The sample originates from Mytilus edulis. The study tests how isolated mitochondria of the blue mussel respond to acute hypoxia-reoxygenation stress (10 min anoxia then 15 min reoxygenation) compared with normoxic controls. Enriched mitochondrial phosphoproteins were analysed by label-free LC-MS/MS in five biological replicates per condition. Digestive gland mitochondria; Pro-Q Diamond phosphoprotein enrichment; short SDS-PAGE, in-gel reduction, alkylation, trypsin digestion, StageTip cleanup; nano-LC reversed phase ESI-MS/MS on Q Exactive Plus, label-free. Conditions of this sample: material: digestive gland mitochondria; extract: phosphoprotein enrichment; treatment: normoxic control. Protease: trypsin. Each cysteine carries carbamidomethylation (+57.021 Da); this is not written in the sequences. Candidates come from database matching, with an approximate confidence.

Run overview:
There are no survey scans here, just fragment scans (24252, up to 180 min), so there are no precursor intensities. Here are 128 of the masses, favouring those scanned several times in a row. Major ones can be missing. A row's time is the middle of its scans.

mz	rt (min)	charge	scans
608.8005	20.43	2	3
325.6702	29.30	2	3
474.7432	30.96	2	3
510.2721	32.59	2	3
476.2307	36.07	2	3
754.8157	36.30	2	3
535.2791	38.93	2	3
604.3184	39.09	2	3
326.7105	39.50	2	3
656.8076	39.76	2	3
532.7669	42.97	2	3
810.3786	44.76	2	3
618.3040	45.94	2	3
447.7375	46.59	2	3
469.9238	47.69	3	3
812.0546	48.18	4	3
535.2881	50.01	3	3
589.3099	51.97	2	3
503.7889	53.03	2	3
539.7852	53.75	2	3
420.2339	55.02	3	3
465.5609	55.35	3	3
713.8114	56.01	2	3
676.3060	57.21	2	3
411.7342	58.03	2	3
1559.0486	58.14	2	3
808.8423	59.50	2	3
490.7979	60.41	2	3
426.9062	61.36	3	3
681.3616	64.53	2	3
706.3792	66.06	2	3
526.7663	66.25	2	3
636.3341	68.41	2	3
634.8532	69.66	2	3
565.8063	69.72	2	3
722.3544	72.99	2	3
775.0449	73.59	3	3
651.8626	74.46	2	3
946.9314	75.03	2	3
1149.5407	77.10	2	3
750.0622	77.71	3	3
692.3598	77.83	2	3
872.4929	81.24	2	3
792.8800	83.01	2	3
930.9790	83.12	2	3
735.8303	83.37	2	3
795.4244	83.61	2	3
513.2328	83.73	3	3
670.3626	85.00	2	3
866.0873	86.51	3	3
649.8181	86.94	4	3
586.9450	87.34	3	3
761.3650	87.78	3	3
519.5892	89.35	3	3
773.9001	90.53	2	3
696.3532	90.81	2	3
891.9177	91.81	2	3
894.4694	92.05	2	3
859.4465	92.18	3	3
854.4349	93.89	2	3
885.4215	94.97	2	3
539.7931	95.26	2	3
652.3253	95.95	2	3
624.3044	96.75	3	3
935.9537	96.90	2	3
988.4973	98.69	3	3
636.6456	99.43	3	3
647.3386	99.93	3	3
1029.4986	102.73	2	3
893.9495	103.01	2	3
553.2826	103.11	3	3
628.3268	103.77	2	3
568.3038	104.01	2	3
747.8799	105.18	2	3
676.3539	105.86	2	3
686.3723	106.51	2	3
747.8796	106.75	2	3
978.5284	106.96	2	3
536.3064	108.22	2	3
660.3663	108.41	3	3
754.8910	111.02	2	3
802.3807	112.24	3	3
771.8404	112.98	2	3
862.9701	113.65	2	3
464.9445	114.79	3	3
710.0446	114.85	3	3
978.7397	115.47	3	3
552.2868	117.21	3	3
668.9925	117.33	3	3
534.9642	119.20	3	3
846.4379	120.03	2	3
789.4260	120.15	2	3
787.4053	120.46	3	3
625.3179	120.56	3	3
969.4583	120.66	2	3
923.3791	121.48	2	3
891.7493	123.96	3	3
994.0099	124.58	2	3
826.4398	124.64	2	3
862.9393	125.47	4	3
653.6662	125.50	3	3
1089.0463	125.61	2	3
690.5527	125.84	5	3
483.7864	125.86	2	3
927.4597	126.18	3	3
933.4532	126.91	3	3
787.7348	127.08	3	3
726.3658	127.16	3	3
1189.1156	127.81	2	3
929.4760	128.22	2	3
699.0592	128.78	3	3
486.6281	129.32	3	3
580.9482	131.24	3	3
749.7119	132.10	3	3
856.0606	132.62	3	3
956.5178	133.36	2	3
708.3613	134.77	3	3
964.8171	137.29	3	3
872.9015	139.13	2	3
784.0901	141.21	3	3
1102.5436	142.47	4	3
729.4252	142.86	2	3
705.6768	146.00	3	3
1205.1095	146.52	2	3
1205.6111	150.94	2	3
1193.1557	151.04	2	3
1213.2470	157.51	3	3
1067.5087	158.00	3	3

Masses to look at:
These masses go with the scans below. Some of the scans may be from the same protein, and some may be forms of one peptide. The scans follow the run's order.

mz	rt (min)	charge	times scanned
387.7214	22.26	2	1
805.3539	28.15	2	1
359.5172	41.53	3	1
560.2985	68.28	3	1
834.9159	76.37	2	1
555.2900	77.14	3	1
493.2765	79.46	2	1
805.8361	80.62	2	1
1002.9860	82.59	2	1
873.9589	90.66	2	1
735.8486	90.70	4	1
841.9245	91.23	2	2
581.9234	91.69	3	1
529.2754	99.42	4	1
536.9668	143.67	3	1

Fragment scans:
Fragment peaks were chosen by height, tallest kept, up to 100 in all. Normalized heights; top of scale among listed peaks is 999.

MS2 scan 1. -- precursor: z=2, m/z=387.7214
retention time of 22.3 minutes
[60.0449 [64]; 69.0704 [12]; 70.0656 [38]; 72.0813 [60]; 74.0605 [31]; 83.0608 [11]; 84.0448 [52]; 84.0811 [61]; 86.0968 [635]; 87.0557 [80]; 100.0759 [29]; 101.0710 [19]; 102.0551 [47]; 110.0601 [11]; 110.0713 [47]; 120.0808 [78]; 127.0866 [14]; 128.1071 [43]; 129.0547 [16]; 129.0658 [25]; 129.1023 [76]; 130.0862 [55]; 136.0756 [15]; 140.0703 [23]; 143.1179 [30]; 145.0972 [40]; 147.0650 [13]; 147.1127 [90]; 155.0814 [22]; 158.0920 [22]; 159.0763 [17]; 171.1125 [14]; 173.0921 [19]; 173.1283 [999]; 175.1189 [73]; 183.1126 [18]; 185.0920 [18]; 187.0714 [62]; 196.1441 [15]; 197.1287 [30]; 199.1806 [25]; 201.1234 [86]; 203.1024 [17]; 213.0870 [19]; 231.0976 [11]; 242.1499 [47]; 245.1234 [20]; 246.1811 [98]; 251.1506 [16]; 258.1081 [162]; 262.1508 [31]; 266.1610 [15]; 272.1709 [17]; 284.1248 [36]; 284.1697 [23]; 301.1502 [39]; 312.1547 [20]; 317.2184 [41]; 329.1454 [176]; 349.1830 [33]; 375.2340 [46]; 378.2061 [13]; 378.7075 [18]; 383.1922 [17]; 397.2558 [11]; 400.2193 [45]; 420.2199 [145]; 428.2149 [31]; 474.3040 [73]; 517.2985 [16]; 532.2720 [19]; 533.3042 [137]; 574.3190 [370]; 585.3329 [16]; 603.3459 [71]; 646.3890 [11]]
Labelled peaks:
* 60.0449 = a1
* 72.0813 = Imm-V
* 84.0448 = Imm-E-H2O
* 84.0811 = Imm-K-NH3
* 86.0968 = Imm-L/I
* 102.0551 = Imm-E
* 129.1023 = y1-H2O
* 130.0862 = y1-NH3
* 143.1179 = int LG-CO
* 147.1127 = y1
* 159.0763 = int GE-CO
* 171.1125 = int LG
* 173.1283 = a2
* 183.1126 = b2-H2O
* 187.0714 = int GE
* 201.1234 = b2
* 242.1499 = int AAV
* 246.1811 = y2
* 258.1081 = int GEA
* 317.2184 = y3
* 329.1454 = int GEAA
* 517.2985 = y5
* 574.3190 = y6
Peptide call: SLGEAAVK
Match confidence: 98%
Competing matches: n/a

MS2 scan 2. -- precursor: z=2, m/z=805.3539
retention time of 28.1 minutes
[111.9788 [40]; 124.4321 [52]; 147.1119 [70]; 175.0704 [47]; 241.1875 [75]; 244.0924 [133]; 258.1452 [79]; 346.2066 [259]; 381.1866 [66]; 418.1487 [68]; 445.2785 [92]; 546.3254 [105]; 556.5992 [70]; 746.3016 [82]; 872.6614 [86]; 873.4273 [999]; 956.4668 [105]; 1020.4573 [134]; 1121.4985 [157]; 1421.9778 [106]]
Labelled peaks:
* 147.1119 = y1
* 175.0704 = b2
* 244.0924 = int DQ
* 258.1452 = y2-NH3
* 346.2066 = y3
* 418.1487 = b4
* 445.2785 = y4
* 546.3254 = y5
* 873.4273 = y8
* 956.4668 = y9-CH4SO
* 1020.4573 = y9
* 1121.4985 = y10
Peptide call: SSDQATM[+15.9949]PDDTVAQK
Match confidence: 99%
Competing matches: n/a

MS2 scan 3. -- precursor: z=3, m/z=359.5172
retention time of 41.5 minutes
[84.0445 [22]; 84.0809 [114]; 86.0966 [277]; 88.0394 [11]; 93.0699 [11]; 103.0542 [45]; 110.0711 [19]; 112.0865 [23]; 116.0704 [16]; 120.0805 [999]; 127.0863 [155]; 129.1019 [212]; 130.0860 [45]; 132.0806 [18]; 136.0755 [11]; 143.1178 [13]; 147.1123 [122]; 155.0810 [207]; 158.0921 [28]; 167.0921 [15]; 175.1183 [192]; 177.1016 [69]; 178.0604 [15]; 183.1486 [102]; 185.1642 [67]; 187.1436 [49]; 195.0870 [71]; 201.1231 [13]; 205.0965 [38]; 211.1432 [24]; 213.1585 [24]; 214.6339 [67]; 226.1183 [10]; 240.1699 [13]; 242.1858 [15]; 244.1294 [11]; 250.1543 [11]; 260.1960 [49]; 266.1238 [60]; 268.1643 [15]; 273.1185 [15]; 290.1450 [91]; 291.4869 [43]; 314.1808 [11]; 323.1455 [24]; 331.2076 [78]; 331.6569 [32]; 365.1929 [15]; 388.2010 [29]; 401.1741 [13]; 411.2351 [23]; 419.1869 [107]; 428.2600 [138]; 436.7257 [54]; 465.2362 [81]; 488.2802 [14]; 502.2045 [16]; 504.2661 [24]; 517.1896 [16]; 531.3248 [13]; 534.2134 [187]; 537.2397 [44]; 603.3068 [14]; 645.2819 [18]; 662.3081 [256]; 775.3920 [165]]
Labelled peaks:
* 84.0445 = Imm-E-H2O
* 84.0809 = Imm-K-NH3
* 86.0966 = Imm-L/I
* 88.0394 = Imm-D
* 112.0865 = Imm-R-NH3
* 120.0805 = Imm-F
* 127.0863 = int GP-CO
* 155.0810 = int GP
* 158.0921 = y1-NH3
* 175.1183 = y1
* 177.1016 = a2
* 183.1486 = int PL-CO
* 205.0965 = b2
* 211.1432 = int PL
* 242.1858 = int LK
* 244.1294 = int KD
* 268.1643 = int GPL
* 273.1185 = y2-NH3
* 290.1450 = y2
* 291.4869 = y7+++
* 323.1455 = y5-NH3++
* 331.6569 = y5++
* 388.2010 = y6++
* 401.1741 = y3-H2O
* 419.1869 = y3
* 436.7257 = y7++
* 465.2362 = y8++
* 517.1896 = y4-NH3
* 534.2134 = y4
* 645.2819 = y5-NH3
* 662.3081 = y5
* 775.3920 = y6
Peptide call: FGPLKDEDR
Match confidence: 99%
Competing matches: n/a

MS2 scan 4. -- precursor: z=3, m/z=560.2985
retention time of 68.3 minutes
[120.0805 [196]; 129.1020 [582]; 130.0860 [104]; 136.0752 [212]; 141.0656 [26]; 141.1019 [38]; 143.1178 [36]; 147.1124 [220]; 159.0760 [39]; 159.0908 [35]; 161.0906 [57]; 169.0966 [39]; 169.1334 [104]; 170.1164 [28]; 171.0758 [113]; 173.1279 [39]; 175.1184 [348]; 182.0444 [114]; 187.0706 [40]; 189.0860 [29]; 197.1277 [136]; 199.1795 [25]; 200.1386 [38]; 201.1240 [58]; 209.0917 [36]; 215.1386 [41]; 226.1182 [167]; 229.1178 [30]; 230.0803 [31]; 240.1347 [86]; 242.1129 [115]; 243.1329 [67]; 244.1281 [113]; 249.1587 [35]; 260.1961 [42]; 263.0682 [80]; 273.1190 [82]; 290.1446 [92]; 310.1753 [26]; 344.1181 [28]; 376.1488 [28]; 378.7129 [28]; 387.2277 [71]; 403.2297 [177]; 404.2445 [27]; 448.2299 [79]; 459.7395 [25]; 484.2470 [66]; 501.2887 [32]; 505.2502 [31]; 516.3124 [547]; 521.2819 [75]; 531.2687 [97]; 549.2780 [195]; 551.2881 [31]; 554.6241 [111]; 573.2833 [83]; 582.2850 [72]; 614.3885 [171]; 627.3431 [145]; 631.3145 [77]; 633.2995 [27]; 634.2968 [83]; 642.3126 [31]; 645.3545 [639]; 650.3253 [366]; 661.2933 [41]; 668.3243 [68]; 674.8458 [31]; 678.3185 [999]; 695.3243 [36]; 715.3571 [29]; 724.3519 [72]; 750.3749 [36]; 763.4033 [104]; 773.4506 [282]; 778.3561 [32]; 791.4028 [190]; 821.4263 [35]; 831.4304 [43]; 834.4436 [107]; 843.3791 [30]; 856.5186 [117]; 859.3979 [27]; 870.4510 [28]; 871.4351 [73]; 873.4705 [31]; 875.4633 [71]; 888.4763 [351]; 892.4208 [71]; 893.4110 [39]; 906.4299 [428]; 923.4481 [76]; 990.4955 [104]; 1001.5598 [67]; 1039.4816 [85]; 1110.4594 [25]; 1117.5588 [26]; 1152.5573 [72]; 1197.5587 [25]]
Labelled peaks:
* 120.0805 = Imm-F
* 161.0906 = int ST-CO
* 171.0758 = int ST-H2O
* 175.1184 = y1
* 189.0860 = int ST
* 201.1240 = int ID-CO
* 215.1386 = int EI-CO
* 229.1178 = int ID
* 243.1329 = int EI
* 244.1281 = int DK
* 273.1190 = y2-NH3
* 290.1446 = y2
* 378.7129 = y6-NH3++
* 387.2277 = y6++
* 403.2297 = y3
* 448.2299 = b4
* 501.2887 = y8++
* 516.3124 = y4
* 521.2819 = a5
* 531.2687 = b5-H2O
* 549.2780 = b5
* 554.6241 = precursor-NH3+++
* 573.2833 = b10-H2O++
* 582.2850 = b10++
* 627.3431 = y5-H2O
* 645.3545 = y5
* 650.3253 = a6
* 661.2933 = b6-NH3
* 678.3185 = b6
* 763.4033 = a7
* 773.4506 = y6
* 791.4028 = b7
* 888.4763 = y7
* 906.4299 = b8
* 1001.5598 = y8
Peptide call: RFGSTEIDKELIDR
Match confidence: 99%
Competing matches: n/a

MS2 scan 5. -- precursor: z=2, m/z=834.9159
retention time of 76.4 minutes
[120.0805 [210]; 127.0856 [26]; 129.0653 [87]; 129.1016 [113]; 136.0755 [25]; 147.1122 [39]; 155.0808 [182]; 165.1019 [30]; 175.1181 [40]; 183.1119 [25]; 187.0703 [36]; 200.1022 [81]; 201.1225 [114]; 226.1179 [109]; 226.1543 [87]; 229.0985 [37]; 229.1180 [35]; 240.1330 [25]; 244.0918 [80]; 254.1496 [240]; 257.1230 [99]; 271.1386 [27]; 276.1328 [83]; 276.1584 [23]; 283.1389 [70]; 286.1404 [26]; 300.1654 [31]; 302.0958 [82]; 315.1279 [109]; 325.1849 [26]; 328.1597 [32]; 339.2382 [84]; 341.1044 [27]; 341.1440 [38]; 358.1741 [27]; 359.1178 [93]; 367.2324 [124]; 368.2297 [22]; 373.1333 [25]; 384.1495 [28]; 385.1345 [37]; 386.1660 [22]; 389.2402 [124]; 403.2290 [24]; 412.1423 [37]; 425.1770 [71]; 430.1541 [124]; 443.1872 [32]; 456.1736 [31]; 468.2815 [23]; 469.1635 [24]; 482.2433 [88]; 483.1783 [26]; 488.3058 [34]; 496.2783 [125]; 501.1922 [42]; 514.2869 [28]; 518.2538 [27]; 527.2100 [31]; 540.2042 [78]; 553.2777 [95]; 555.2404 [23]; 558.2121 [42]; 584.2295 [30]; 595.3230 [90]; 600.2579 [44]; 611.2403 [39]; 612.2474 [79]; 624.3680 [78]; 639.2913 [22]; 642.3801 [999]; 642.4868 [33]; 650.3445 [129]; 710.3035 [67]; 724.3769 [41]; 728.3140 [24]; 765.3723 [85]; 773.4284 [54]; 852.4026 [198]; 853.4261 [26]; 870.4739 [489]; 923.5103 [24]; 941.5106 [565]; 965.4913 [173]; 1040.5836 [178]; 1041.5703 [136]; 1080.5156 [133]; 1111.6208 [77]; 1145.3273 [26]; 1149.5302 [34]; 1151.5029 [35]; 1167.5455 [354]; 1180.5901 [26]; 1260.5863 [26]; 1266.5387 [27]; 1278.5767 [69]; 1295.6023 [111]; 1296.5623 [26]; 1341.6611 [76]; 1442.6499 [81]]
Labelled peaks:
* 129.0653 = b2
* 129.1016 = y1-H2O
* 147.1122 = y1
* 200.1022 = b3
* 244.0918 = int GAD
* 254.1496 = int PGV
* 257.1230 = b4
* 271.1386 = int AAGA
* 276.1584 = y2
* 286.1404 = int DAV
* 300.1654 = a5
* 302.0958 = int ADD
* 315.1279 = int AGAD
* 328.1597 = b5
* 359.1178 = int GADD
* 367.2324 = int PGVI
* 373.1333 = int ADDA
* 389.2402 = y3
* 425.1770 = b6-H2O
* 443.1872 = b6
* 482.2433 = int PMPGV
* 488.3058 = y4
* 496.2783 = int PGVIE
* 540.2042 = b7-H2O
* 558.2121 = b7
* 595.3230 = int PMPGVI
* 611.2403 = b8-H2O
* 624.3680 = y6-H2O
* 642.3801 = y6
* 710.3035 = b9-H2O
* 728.3140 = b9
* 773.4284 = y7
* 870.4739 = y8
* 923.5103 = y9-H2O
* 941.5106 = y9
* 1040.5836 = y10
* 1111.6208 = y11
* 1341.6611 = y13
Peptide call: GAAGADDAVAPMPGVIEK
Match confidence: 99%
Competing matches: n/a

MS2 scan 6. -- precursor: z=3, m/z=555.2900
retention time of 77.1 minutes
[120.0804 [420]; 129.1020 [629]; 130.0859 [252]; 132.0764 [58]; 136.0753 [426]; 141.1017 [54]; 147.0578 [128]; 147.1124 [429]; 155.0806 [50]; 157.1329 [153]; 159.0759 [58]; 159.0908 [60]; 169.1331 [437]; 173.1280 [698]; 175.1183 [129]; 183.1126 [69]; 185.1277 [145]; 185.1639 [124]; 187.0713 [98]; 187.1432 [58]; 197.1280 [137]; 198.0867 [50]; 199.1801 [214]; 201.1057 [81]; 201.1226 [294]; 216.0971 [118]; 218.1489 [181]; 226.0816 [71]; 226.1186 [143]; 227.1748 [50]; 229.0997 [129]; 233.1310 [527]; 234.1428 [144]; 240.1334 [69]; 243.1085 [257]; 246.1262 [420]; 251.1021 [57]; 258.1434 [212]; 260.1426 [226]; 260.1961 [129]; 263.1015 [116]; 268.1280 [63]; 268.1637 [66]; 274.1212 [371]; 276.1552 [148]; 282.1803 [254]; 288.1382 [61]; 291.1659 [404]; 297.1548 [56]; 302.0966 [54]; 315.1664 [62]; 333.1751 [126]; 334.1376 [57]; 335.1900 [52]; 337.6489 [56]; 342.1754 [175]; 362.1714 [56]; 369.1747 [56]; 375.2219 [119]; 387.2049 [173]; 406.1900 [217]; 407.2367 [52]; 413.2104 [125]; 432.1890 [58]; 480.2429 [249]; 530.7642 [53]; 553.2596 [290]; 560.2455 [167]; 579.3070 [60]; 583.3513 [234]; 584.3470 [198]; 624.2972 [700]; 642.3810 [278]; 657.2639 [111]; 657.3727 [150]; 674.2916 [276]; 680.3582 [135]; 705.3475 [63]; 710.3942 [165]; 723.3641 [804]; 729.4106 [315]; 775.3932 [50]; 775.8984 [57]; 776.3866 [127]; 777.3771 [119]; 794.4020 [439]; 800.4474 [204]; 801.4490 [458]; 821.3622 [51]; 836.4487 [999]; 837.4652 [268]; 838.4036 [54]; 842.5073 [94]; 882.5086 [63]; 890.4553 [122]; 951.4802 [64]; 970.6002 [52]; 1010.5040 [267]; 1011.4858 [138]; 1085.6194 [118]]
Labelled peaks:
* 129.1020 = y1-H2O
* 130.0859 = y1-NH3
* 136.0753 = Imm-Y
* 147.1124 = y1
* 157.1329 = a2
* 185.1277 = b2
* 258.1434 = y2-H2O
* 276.1552 = y2
* 375.2219 = y3
* 560.2455 = b5-H2O
* 642.3810 = y6
* 729.4106 = y7
* 775.3932 = y14++
* 775.8984 = y14++ isotope
* 821.3622 = b7
* 842.5073 = y8
* 970.6002 = y9
* 1085.6194 = y10
Peptide call: IADDYDKLSPGLVEK isolated at M+1
Match confidence: 99%
Competing matches: n/a

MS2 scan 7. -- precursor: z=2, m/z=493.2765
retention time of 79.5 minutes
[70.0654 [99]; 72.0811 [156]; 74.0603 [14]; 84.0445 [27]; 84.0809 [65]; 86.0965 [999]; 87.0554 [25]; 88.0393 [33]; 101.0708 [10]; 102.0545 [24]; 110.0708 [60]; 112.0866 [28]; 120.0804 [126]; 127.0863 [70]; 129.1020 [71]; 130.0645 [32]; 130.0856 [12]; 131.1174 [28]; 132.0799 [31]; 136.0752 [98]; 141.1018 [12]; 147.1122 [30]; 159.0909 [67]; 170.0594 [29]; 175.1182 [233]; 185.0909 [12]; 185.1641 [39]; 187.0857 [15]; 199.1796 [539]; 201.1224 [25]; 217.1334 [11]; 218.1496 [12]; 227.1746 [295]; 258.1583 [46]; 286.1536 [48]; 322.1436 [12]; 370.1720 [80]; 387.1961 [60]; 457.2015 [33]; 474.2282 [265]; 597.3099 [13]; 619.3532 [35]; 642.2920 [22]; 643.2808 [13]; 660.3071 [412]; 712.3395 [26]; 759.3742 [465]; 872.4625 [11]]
Labelled peaks:
* 70.0654 = Imm-P
* 72.0811 = Imm-V
* 86.0965 = Imm-L/I
* 88.0393 = Imm-D
* 112.0866 = Imm-R-NH3
* 159.0909 = Imm-W
* 175.1182 = y1
* 185.0909 = int SP
* 199.1796 = a2
* 227.1746 = b2
* 258.1583 = int VW-CO
* 286.1536 = int VW
* 322.1436 = y5-NH3++
* 370.1720 = y3-NH3
* 387.1961 = y3
* 457.2015 = y4-NH3
* 474.2282 = y4
* 642.2920 = y5-H2O
* 643.2808 = y5-NH3
* 660.3071 = y5
* 759.3742 = y6
* 872.4625 = y7
Peptide call: LIVWSPDR
Match confidence: 99%
Competing matches: n/a

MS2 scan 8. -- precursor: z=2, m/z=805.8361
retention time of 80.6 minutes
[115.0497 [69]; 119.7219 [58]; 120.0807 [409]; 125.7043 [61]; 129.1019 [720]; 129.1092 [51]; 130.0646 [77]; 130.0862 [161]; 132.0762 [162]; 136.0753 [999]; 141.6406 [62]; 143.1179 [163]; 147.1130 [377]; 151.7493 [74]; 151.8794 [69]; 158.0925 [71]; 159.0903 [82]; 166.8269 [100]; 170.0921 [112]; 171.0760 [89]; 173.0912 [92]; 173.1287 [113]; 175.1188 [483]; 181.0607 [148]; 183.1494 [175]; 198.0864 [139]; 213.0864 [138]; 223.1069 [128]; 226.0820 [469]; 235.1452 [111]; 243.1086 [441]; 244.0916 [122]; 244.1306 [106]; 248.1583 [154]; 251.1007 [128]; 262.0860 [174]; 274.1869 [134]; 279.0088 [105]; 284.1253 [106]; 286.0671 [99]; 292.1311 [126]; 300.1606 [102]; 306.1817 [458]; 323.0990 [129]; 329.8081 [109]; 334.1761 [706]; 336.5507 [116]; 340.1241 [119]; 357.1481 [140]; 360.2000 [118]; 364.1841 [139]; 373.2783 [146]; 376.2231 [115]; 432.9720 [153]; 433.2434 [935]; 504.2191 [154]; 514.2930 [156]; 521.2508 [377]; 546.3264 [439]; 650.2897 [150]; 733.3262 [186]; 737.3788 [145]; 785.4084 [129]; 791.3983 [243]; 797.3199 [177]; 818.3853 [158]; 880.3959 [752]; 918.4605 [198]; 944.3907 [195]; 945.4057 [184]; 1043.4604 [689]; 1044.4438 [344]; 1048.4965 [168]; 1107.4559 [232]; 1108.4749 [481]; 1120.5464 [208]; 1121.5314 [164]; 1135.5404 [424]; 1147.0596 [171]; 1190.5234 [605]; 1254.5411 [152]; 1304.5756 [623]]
Labelled peaks:
* 120.0807 = Imm-F
* 136.0753 = Imm-Y
* 158.0925 = y1-NH3
* 175.1188 = y1
* 226.0820 = b2-NH3
* 243.1086 = b2
* 340.1241 = b3-NH3
* 357.1481 = b3
* 504.2191 = b4
* 521.2508 = y4
* 650.2897 = y5
* 733.3262 = y6-CH4SO
* 797.3199 = y6
* 880.3959 = y7-CH4SO
* 944.3907 = y7
* 1043.4604 = y8-CH4SO
* 1107.4559 = y8
* 1190.5234 = y9-CH4SO
* 1254.5411 = y9
* 1304.5756 = y10-CH4SO
Peptide call: NQNFYFM[+15.9949]EMNTR
Match confidence: 99%
Competing matches: n/a

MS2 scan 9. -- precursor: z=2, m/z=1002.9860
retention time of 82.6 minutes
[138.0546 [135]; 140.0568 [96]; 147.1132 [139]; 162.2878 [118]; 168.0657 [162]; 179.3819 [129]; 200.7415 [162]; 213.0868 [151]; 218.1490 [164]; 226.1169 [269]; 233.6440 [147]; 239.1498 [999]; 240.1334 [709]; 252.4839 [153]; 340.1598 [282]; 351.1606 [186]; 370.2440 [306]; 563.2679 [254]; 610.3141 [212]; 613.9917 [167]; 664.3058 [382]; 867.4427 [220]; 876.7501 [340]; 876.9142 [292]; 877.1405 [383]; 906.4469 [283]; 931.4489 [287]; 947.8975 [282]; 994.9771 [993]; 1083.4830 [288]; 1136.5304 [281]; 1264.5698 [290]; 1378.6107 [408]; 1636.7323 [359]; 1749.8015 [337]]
Labelled peaks:
* 147.1132 = y1
* 218.1490 = y2
* 239.1498 = b2-H2O
* 240.1334 = b2-NH3
* 370.2440 = b3
* 563.2679 = y5
* 610.3141 = b5-H2O
* 664.3058 = y6
* 1083.4830 = b9-NH3
* 1264.5698 = y11
Peptide call: QKIEELEDDLQTTEDAK
Match confidence: 90%
Competing matches: n/a

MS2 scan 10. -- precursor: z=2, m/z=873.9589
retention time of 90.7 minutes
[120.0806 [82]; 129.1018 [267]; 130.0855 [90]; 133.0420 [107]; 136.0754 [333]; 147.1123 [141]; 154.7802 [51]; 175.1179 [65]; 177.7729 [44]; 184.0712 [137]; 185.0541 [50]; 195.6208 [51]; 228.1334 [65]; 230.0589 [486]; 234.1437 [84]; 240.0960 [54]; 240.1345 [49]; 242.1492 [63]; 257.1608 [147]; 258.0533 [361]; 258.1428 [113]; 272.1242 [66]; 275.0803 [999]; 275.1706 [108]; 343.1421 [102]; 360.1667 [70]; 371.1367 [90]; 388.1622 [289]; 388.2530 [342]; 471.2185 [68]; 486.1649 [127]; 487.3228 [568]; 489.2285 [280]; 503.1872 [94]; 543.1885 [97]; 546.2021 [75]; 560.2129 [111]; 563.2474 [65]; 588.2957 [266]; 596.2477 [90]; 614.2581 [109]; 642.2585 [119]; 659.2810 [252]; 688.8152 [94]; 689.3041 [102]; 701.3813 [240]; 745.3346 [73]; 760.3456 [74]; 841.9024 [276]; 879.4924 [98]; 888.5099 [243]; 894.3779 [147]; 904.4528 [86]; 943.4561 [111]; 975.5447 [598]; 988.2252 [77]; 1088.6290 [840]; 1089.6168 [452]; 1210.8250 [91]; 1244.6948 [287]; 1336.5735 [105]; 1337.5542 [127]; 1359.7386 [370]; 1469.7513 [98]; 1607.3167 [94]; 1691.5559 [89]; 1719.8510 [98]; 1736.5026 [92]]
Labelled peaks:
* 129.1018 = y1-H2O
* 130.0855 = y1-NH3
* 133.0420 = a1
* 147.1123 = y1
* 228.1334 = int NI
* 242.1492 = int IQ
* 257.1608 = y2-H2O
* 258.0533 = b2-NH3
* 258.1428 = y2-NH3
* 272.1242 = int DGV
* 275.0803 = b2
* 275.1706 = y2
* 360.1667 = a3
* 371.1367 = b3-NH3
* 388.1622 = b3
* 388.2530 = y3
* 486.1649 = b4-NH3
* 487.3228 = y4
* 503.1872 = b4
* 543.1885 = b5-NH3
* 560.2129 = b5
* 642.2585 = b6-NH3
* 659.2810 = b6
* 888.5099 = y8
* 975.5447 = y9
* 1088.6290 = y10
* 1359.7386 = y13
Peptide call: CNIDGVISSSNIVIQK
Match confidence: 99%
Competing matches: n/a

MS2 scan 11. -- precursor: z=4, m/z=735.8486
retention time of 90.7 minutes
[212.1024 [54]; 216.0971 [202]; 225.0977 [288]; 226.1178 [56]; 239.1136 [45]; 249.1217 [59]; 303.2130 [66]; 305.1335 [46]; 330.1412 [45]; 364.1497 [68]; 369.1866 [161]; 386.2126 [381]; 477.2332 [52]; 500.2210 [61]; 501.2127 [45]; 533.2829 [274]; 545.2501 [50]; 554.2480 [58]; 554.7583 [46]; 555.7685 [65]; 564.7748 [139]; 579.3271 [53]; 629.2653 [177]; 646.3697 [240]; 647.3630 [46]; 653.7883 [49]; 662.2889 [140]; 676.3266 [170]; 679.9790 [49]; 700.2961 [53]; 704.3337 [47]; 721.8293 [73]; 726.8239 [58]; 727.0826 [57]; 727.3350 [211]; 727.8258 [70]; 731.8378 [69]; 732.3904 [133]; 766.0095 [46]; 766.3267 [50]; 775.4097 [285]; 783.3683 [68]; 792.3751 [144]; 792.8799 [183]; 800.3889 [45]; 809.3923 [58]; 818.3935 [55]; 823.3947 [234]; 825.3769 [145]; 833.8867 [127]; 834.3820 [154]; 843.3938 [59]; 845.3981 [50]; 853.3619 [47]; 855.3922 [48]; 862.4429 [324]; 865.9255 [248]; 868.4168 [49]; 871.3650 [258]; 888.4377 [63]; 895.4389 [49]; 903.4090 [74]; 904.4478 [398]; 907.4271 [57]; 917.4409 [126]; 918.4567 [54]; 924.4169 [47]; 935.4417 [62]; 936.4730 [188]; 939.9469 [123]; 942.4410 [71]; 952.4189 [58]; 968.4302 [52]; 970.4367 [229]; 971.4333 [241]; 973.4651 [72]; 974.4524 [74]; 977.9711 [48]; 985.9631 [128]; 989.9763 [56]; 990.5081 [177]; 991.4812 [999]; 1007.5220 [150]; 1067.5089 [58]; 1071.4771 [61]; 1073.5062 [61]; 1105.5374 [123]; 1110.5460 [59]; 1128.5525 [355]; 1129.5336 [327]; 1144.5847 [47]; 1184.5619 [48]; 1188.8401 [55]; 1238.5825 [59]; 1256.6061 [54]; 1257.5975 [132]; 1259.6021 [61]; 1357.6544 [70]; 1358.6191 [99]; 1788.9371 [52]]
Labelled peaks:
* 212.1024 = int PN
* 216.0971 = int SQ
* 225.0977 = b2
* 239.1136 = int HT
* 364.1497 = int TDF
* 369.1866 = y3-NH3
* 386.2126 = y3
* 477.2332 = int TDFI
* 500.2210 = b4
* 533.2829 = y4
* 545.2501 = b10-H2O++
* 554.2480 = b10++
* 555.7685 = y9-H2O++
* 564.7748 = y9++
* 629.2653 = b5
* 646.3697 = y5
* 662.2889 = b12++
* 700.2961 = b6
* 726.8239 = b13-H2O++
* 775.4097 = y6
* 783.3683 = b14-H2O++
* 792.3751 = b14++
* 792.8799 = b14++ isotope
* 800.3889 = y13-H2O++
* 809.3923 = y13++
* 833.8867 = b15-H2O++
* 834.3820 = b15-NH3++
* 853.3619 = b8-H2O
* 871.3650 = b8
* 904.4478 = y7
* 917.4409 = y15++
* 942.4410 = a9
* 952.4189 = b9-H2O
* 970.4367 = b9
* 971.4333 = b9 isotope
* 973.4651 = y8-H2O
* 974.4524 = y8-NH3
* 985.9631 = y16++
* 991.4812 = y8
* 1110.5460 = y9-H2O
* 1128.5525 = y9
* 1238.5825 = y10-H2O
* 1256.6061 = y10
* 1357.6544 = y11
* 1358.6191 = y23++
Peptide call: HSQFEAGNVHTDFITQHSEELFPNR
Match confidence: 99%
Competing matches: n/a

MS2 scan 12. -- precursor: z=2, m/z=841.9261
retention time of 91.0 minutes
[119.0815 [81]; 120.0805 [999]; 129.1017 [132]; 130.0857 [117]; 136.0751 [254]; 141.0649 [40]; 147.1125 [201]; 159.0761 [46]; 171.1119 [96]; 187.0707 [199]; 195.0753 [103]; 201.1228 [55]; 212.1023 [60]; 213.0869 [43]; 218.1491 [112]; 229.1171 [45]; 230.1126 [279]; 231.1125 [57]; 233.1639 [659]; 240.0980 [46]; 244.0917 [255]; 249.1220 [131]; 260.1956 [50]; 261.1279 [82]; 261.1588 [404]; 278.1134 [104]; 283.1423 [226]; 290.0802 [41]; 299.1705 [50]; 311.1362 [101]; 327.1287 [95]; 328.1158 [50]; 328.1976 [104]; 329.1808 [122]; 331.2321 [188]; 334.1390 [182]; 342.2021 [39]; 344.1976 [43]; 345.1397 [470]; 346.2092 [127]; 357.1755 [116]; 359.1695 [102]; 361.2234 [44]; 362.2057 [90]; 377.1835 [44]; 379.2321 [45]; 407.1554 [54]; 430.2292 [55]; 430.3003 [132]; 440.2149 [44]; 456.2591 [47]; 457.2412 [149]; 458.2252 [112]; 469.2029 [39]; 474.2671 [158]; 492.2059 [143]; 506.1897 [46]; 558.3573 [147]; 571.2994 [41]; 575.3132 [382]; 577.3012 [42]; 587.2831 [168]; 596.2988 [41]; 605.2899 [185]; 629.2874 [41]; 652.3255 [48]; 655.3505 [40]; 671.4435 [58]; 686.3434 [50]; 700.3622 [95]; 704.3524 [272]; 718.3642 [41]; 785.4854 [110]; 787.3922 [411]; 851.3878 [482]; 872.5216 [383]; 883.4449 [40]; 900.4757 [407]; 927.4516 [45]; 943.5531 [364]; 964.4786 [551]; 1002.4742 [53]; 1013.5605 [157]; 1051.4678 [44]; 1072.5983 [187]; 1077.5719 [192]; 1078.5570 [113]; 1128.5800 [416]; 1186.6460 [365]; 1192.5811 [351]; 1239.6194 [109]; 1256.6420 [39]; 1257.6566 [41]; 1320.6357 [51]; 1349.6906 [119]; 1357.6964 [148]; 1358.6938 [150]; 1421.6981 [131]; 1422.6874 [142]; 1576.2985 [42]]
Labelled peaks:
* 120.0805 = Imm-F
* 129.1017 = y1-H2O
* 130.0857 = y1-NH3
* 136.0751 = Imm-Y
* 147.1125 = y1
* 159.0761 = a2
* 187.0707 = b2
* 260.1956 = y2
* 299.1705 = int QVA
* 331.2321 = y3
* 334.1390 = b3
* 407.1554 = int YNE
* 430.3003 = y4
* 558.3573 = y5
* 671.4435 = y6
* 785.4854 = y7
* 872.5216 = y8
* 943.5531 = y9
* 1072.5983 = y10
* 1186.6460 = y11
* 1349.6906 = y12
Peptide call: GEFYNEASNLQVAIK
Match confidence: 99%
Competing matches: n/a
Looks chimeric with: IFTQDIIM[+15.9949]ETQQAK (2+, m/z 841.43): y2 218.1491, b2 261.1588, y3 346.2092, b3 362.2057, y4 474.2671, y5 575.3132, b5 605.2899, y6 704.3524, y7 851.3878, y8 964.4786, y10 1192.5811, y11 1320.6357, y12 1421.6981

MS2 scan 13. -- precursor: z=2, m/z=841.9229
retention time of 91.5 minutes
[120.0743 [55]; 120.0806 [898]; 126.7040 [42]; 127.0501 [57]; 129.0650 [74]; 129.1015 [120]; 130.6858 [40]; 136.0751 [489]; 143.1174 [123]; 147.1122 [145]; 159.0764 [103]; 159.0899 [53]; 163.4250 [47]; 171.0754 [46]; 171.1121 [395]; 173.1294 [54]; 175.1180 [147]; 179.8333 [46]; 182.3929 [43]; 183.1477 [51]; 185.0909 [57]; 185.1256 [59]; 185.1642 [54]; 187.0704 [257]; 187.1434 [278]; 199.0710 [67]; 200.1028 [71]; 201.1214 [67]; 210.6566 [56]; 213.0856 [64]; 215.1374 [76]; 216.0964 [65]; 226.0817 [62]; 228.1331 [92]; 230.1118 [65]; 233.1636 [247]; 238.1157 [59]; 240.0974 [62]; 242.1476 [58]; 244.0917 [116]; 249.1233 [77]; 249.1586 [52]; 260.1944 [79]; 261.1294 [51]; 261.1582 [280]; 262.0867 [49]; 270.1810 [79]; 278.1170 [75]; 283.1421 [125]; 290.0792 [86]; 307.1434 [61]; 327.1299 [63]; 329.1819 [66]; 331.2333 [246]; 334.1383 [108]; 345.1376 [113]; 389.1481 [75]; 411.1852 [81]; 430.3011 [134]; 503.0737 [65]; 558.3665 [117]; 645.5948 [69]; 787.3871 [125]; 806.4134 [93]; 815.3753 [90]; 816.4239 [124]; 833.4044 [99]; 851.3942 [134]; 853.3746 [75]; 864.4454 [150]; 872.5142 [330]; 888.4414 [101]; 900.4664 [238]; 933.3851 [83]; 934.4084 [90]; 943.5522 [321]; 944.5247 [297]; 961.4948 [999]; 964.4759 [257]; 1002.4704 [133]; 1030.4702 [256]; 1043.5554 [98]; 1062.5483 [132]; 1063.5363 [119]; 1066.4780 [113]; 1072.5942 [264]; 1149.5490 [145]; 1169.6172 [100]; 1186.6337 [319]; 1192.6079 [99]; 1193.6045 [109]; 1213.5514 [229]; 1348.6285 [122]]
Same precursor as scan 12. The peaks in common include that scan's y1, y2, y3, y4, y8, y9, y10 and y11.
Labelled peaks:
* 120.0806 = Imm-F
* 129.1015 = y1-H2O
* 136.0751 = Imm-Y
* 147.1122 = y1
* 159.0764 = a2
* 187.0704 = b2
* 260.1944 = y2
* 331.2333 = y3
* 334.1383 = b3
* 430.3011 = y4
* 833.4044 = precursor-NH3++
* 872.5142 = y8
* 943.5522 = y9
* 1072.5942 = y10
* 1169.6172 = y11-NH3
* 1186.6337 = y11
Peptide call: GEFYNEASNLQVAIK
Match confidence: 99%
Competing matches: n/a

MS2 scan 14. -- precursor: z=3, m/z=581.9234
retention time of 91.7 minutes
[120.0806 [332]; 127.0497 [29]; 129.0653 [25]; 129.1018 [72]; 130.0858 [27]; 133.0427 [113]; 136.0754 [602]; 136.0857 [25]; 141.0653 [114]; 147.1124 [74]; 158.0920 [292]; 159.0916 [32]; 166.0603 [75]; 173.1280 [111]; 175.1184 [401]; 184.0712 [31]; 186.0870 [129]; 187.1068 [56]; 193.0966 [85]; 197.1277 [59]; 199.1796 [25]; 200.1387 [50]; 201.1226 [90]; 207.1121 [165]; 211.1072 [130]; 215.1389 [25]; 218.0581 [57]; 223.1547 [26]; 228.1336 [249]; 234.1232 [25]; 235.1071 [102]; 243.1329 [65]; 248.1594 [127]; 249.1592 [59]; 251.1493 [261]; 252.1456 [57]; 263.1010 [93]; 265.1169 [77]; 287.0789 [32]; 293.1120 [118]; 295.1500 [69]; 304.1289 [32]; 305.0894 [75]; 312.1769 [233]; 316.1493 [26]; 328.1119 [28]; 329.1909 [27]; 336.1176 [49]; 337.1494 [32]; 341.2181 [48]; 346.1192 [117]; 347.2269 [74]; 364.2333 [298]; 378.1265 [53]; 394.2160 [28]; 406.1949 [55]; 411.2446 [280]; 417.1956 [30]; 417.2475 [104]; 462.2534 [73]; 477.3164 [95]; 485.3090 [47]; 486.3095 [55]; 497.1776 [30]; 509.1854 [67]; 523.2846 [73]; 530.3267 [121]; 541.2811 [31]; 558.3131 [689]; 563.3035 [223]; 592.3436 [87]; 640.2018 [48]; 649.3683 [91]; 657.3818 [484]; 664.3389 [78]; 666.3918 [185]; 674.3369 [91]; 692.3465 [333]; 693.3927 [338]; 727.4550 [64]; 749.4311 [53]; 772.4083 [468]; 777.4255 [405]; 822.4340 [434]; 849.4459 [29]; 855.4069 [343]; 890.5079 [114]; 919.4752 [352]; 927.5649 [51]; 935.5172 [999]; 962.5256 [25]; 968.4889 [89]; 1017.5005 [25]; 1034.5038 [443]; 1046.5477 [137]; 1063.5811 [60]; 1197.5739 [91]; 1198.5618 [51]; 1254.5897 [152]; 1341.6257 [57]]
Labelled peaks:
* 120.0806 = Imm-F
* 133.0427 = Imm-C(cam)
* 136.0754 = Imm-Y
* 158.0920 = a2
* 175.1184 = y1
* 186.0870 = b2
* 287.0789 = int CGS-H2O
* 295.1500 = y2-NH3
* 305.0894 = int CGS
* 312.1769 = y2
* 329.1909 = y5++
* 336.1176 = int GYD
* 346.1192 = b3
* 378.1265 = int DFD
* 394.2160 = y3-NH3
* 411.2446 = y3
* 558.3131 = y4
* 657.3818 = y5
* 772.4083 = y6
* 919.4752 = y7
* 1034.5038 = y8
* 1197.5739 = y9
* 1254.5897 = y10
* 1341.6257 = y11
Peptide call: NACGSGYDFDVFVHR
Match confidence: 99%
Competing matches: n/a
Looks chimeric with: IHLLDGQLYETDVTK (3+, m/z 582.31): y1 147.1124, y2 248.1594, b2 251.1493, y3 347.2269, b3 364.2333, y4 462.2534, b4 477.3164, y5 563.3035, b5 592.3436, b6 649.3683, y6 692.3465, b7 777.4255, y7 855.4069, b8 890.5079, y8 968.4889

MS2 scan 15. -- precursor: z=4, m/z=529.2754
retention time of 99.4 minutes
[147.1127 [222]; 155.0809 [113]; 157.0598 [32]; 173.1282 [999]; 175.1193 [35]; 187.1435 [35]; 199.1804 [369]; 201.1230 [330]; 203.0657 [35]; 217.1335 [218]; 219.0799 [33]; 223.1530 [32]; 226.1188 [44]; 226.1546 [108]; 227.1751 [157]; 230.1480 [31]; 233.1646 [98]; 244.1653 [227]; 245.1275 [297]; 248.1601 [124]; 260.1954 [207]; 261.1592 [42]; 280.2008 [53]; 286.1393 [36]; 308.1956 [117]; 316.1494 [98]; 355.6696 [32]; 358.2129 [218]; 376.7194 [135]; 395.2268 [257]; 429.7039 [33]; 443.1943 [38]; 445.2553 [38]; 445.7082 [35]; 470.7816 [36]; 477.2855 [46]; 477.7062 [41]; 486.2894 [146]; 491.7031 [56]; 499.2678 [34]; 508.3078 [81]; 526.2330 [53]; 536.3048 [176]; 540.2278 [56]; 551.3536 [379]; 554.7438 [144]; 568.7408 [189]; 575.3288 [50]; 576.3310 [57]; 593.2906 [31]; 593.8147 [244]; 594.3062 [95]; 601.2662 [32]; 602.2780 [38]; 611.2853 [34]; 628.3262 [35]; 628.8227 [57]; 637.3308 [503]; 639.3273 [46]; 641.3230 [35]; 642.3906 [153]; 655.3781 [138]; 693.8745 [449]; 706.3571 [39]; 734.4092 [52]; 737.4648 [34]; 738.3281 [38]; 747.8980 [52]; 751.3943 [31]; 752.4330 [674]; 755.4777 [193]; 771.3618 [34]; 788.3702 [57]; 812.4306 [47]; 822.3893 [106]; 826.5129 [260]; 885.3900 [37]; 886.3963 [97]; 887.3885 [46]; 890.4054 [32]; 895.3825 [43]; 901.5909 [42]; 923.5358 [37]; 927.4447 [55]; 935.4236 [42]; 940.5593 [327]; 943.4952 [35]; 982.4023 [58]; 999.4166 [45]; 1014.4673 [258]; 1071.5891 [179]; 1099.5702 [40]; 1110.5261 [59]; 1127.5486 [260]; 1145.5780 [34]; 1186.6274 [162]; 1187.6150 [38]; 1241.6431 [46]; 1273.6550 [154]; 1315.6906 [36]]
Labelled peaks:
* 147.1127 = y1
* 155.0809 = b2
* 230.1480 = y2-H2O
* 248.1601 = y2
* 376.7194 = y6++
* 395.2268 = y3
* 508.3078 = y4
* 568.7408 = b11++
* 655.3781 = y5
* 752.4330 = y6
* 935.4236 = b10-CH4SO
* 999.4166 = b10
Peptide call: GPSSESM[+15.9949]HLGHLIPFIFTK
Match confidence: 99%
Competing matches: n/a

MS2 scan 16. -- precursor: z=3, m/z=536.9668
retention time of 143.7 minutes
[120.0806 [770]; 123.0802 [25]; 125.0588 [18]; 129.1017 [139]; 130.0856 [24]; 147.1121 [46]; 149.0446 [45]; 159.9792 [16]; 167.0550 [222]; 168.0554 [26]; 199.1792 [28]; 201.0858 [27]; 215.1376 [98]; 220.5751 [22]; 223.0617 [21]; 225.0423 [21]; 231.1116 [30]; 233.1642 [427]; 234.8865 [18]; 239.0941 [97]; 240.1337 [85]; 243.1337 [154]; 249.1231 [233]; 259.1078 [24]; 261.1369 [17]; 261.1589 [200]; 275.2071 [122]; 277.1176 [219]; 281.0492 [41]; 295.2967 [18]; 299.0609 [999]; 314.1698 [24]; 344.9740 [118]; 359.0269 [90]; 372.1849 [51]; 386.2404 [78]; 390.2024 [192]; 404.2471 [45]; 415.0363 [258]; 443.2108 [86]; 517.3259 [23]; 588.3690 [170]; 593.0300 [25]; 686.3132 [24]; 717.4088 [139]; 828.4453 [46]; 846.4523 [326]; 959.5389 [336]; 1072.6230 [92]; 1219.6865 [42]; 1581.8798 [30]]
Labelled peaks:
* 120.0806 = Imm-F
* 129.1017 = y1-H2O
* 130.0856 = y1-NH3
* 147.1121 = y1
* 201.0858 = int EA
* 215.1376 = int LE-CO
* 233.1642 = a2
* 243.1337 = int LE
* 249.1231 = int EF-CO
* 259.1078 = int EF-H2O
* 261.1589 = b2
* 275.2071 = y2
* 277.1176 = int EF
* 314.1698 = int EAL
* 372.1849 = b3-H2O
* 386.2404 = y3-H2O
* 390.2024 = b3
* 404.2471 = y3
* 443.2108 = int IEEA
* 517.3259 = y4
* 588.3690 = y5
* 717.4088 = y6
* 828.4453 = y7-H2O
* 846.4523 = y7
* 959.5389 = y8
* 1072.6230 = y9
* 1219.6865 = y10
Peptide call: FLEFIIEEALEKK
Match confidence: 99%
Competing matches: n/a

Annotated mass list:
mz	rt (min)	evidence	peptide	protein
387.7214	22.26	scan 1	SLGEAAVK	E6.4.1.4A (A0A8S3TR18)
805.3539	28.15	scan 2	SSDQATM[+15.9949]PDDTVAQK	MYH9s (A0A8S3QQ76)
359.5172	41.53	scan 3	FGPLKDEDR	NDUFV1 (A0A8S3TF75)
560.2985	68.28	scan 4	RFGSTEIDKELIDR	Tryptophan--tRNA ligase, cytoplasmic (A0A8S3PQD7)
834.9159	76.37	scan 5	GAAGADDAVAPMPGVIEK	E6.4.1.4A (A0A8S3TR18)
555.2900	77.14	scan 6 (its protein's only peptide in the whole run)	IADDYDKLSPGLVEK isolated at M+1	SCRN (A0A8S3T0W3) (rests on one peptide)
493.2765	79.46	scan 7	LIVWSPDR	E6.4.1.4A (A0A8S3TR18)
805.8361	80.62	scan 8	NQNFYFM[+15.9949]EMNTR	E6.4.1.4A (A0A8S3TR18)
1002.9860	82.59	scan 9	QKIEELEDDLQTTEDAK	MYH9s (A0A8S3QQ76)
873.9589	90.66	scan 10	CNIDGVISSSNIVIQK	E6.4.1.4A (A0A8S3TR18)
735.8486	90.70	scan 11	HSQFEAGNVHTDFITQHSEELFPNR	E6.4.1.4A (A0A8S3TR18)
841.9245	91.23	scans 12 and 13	GEFYNEASNLQVAIK	NDUFV1 (A0A8S3TF75)
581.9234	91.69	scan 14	NACGSGYDFDVFVHR	NDUFV1 (A0A8S3TF75)
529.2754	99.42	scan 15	GPSSESM[+15.9949]HLGHLIPFIFTK	Tryptophan--tRNA ligase, cytoplasmic (A0A8S3PQD7)
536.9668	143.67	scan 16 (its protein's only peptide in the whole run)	FLEFIIEEALEKK	Opioid growth factor receptor,Opioid growth factor receptor-like protein 1 (A0A8S3TSK0) (rests on one peptide)

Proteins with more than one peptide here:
- Scans 1, 5, 7, 8, 10 and 11: 6 peptides of E6.4.1.4A (MEDL_48741, A0A8S3TR18). These scans cover residues 274-281, 301-312, 410-417, 449-473, 572-587 and 614-631 of its 700 residues.
- Scans 2 and 9: 2 peptides of MYH9s (MEDL_12485, A0A8S3QQ76). These scans cover residues 388-402 and 1560-1576 of its 1944 residues.
- Scans 3, 12, 13 and 14: 3 peptides of NDUFV1 (MEDL_44892, A0A8S3TF75). These scans cover residues 37-45, 168-182 and 193-207 of its 233 residues.
- Scans 4 and 15: 2 peptides of Tryptophan--tRNA ligase, cytoplasmic (MEDL_639, A0A8S3PQD7). These scans cover residues 45-58 and 102-120 of its 409 residues.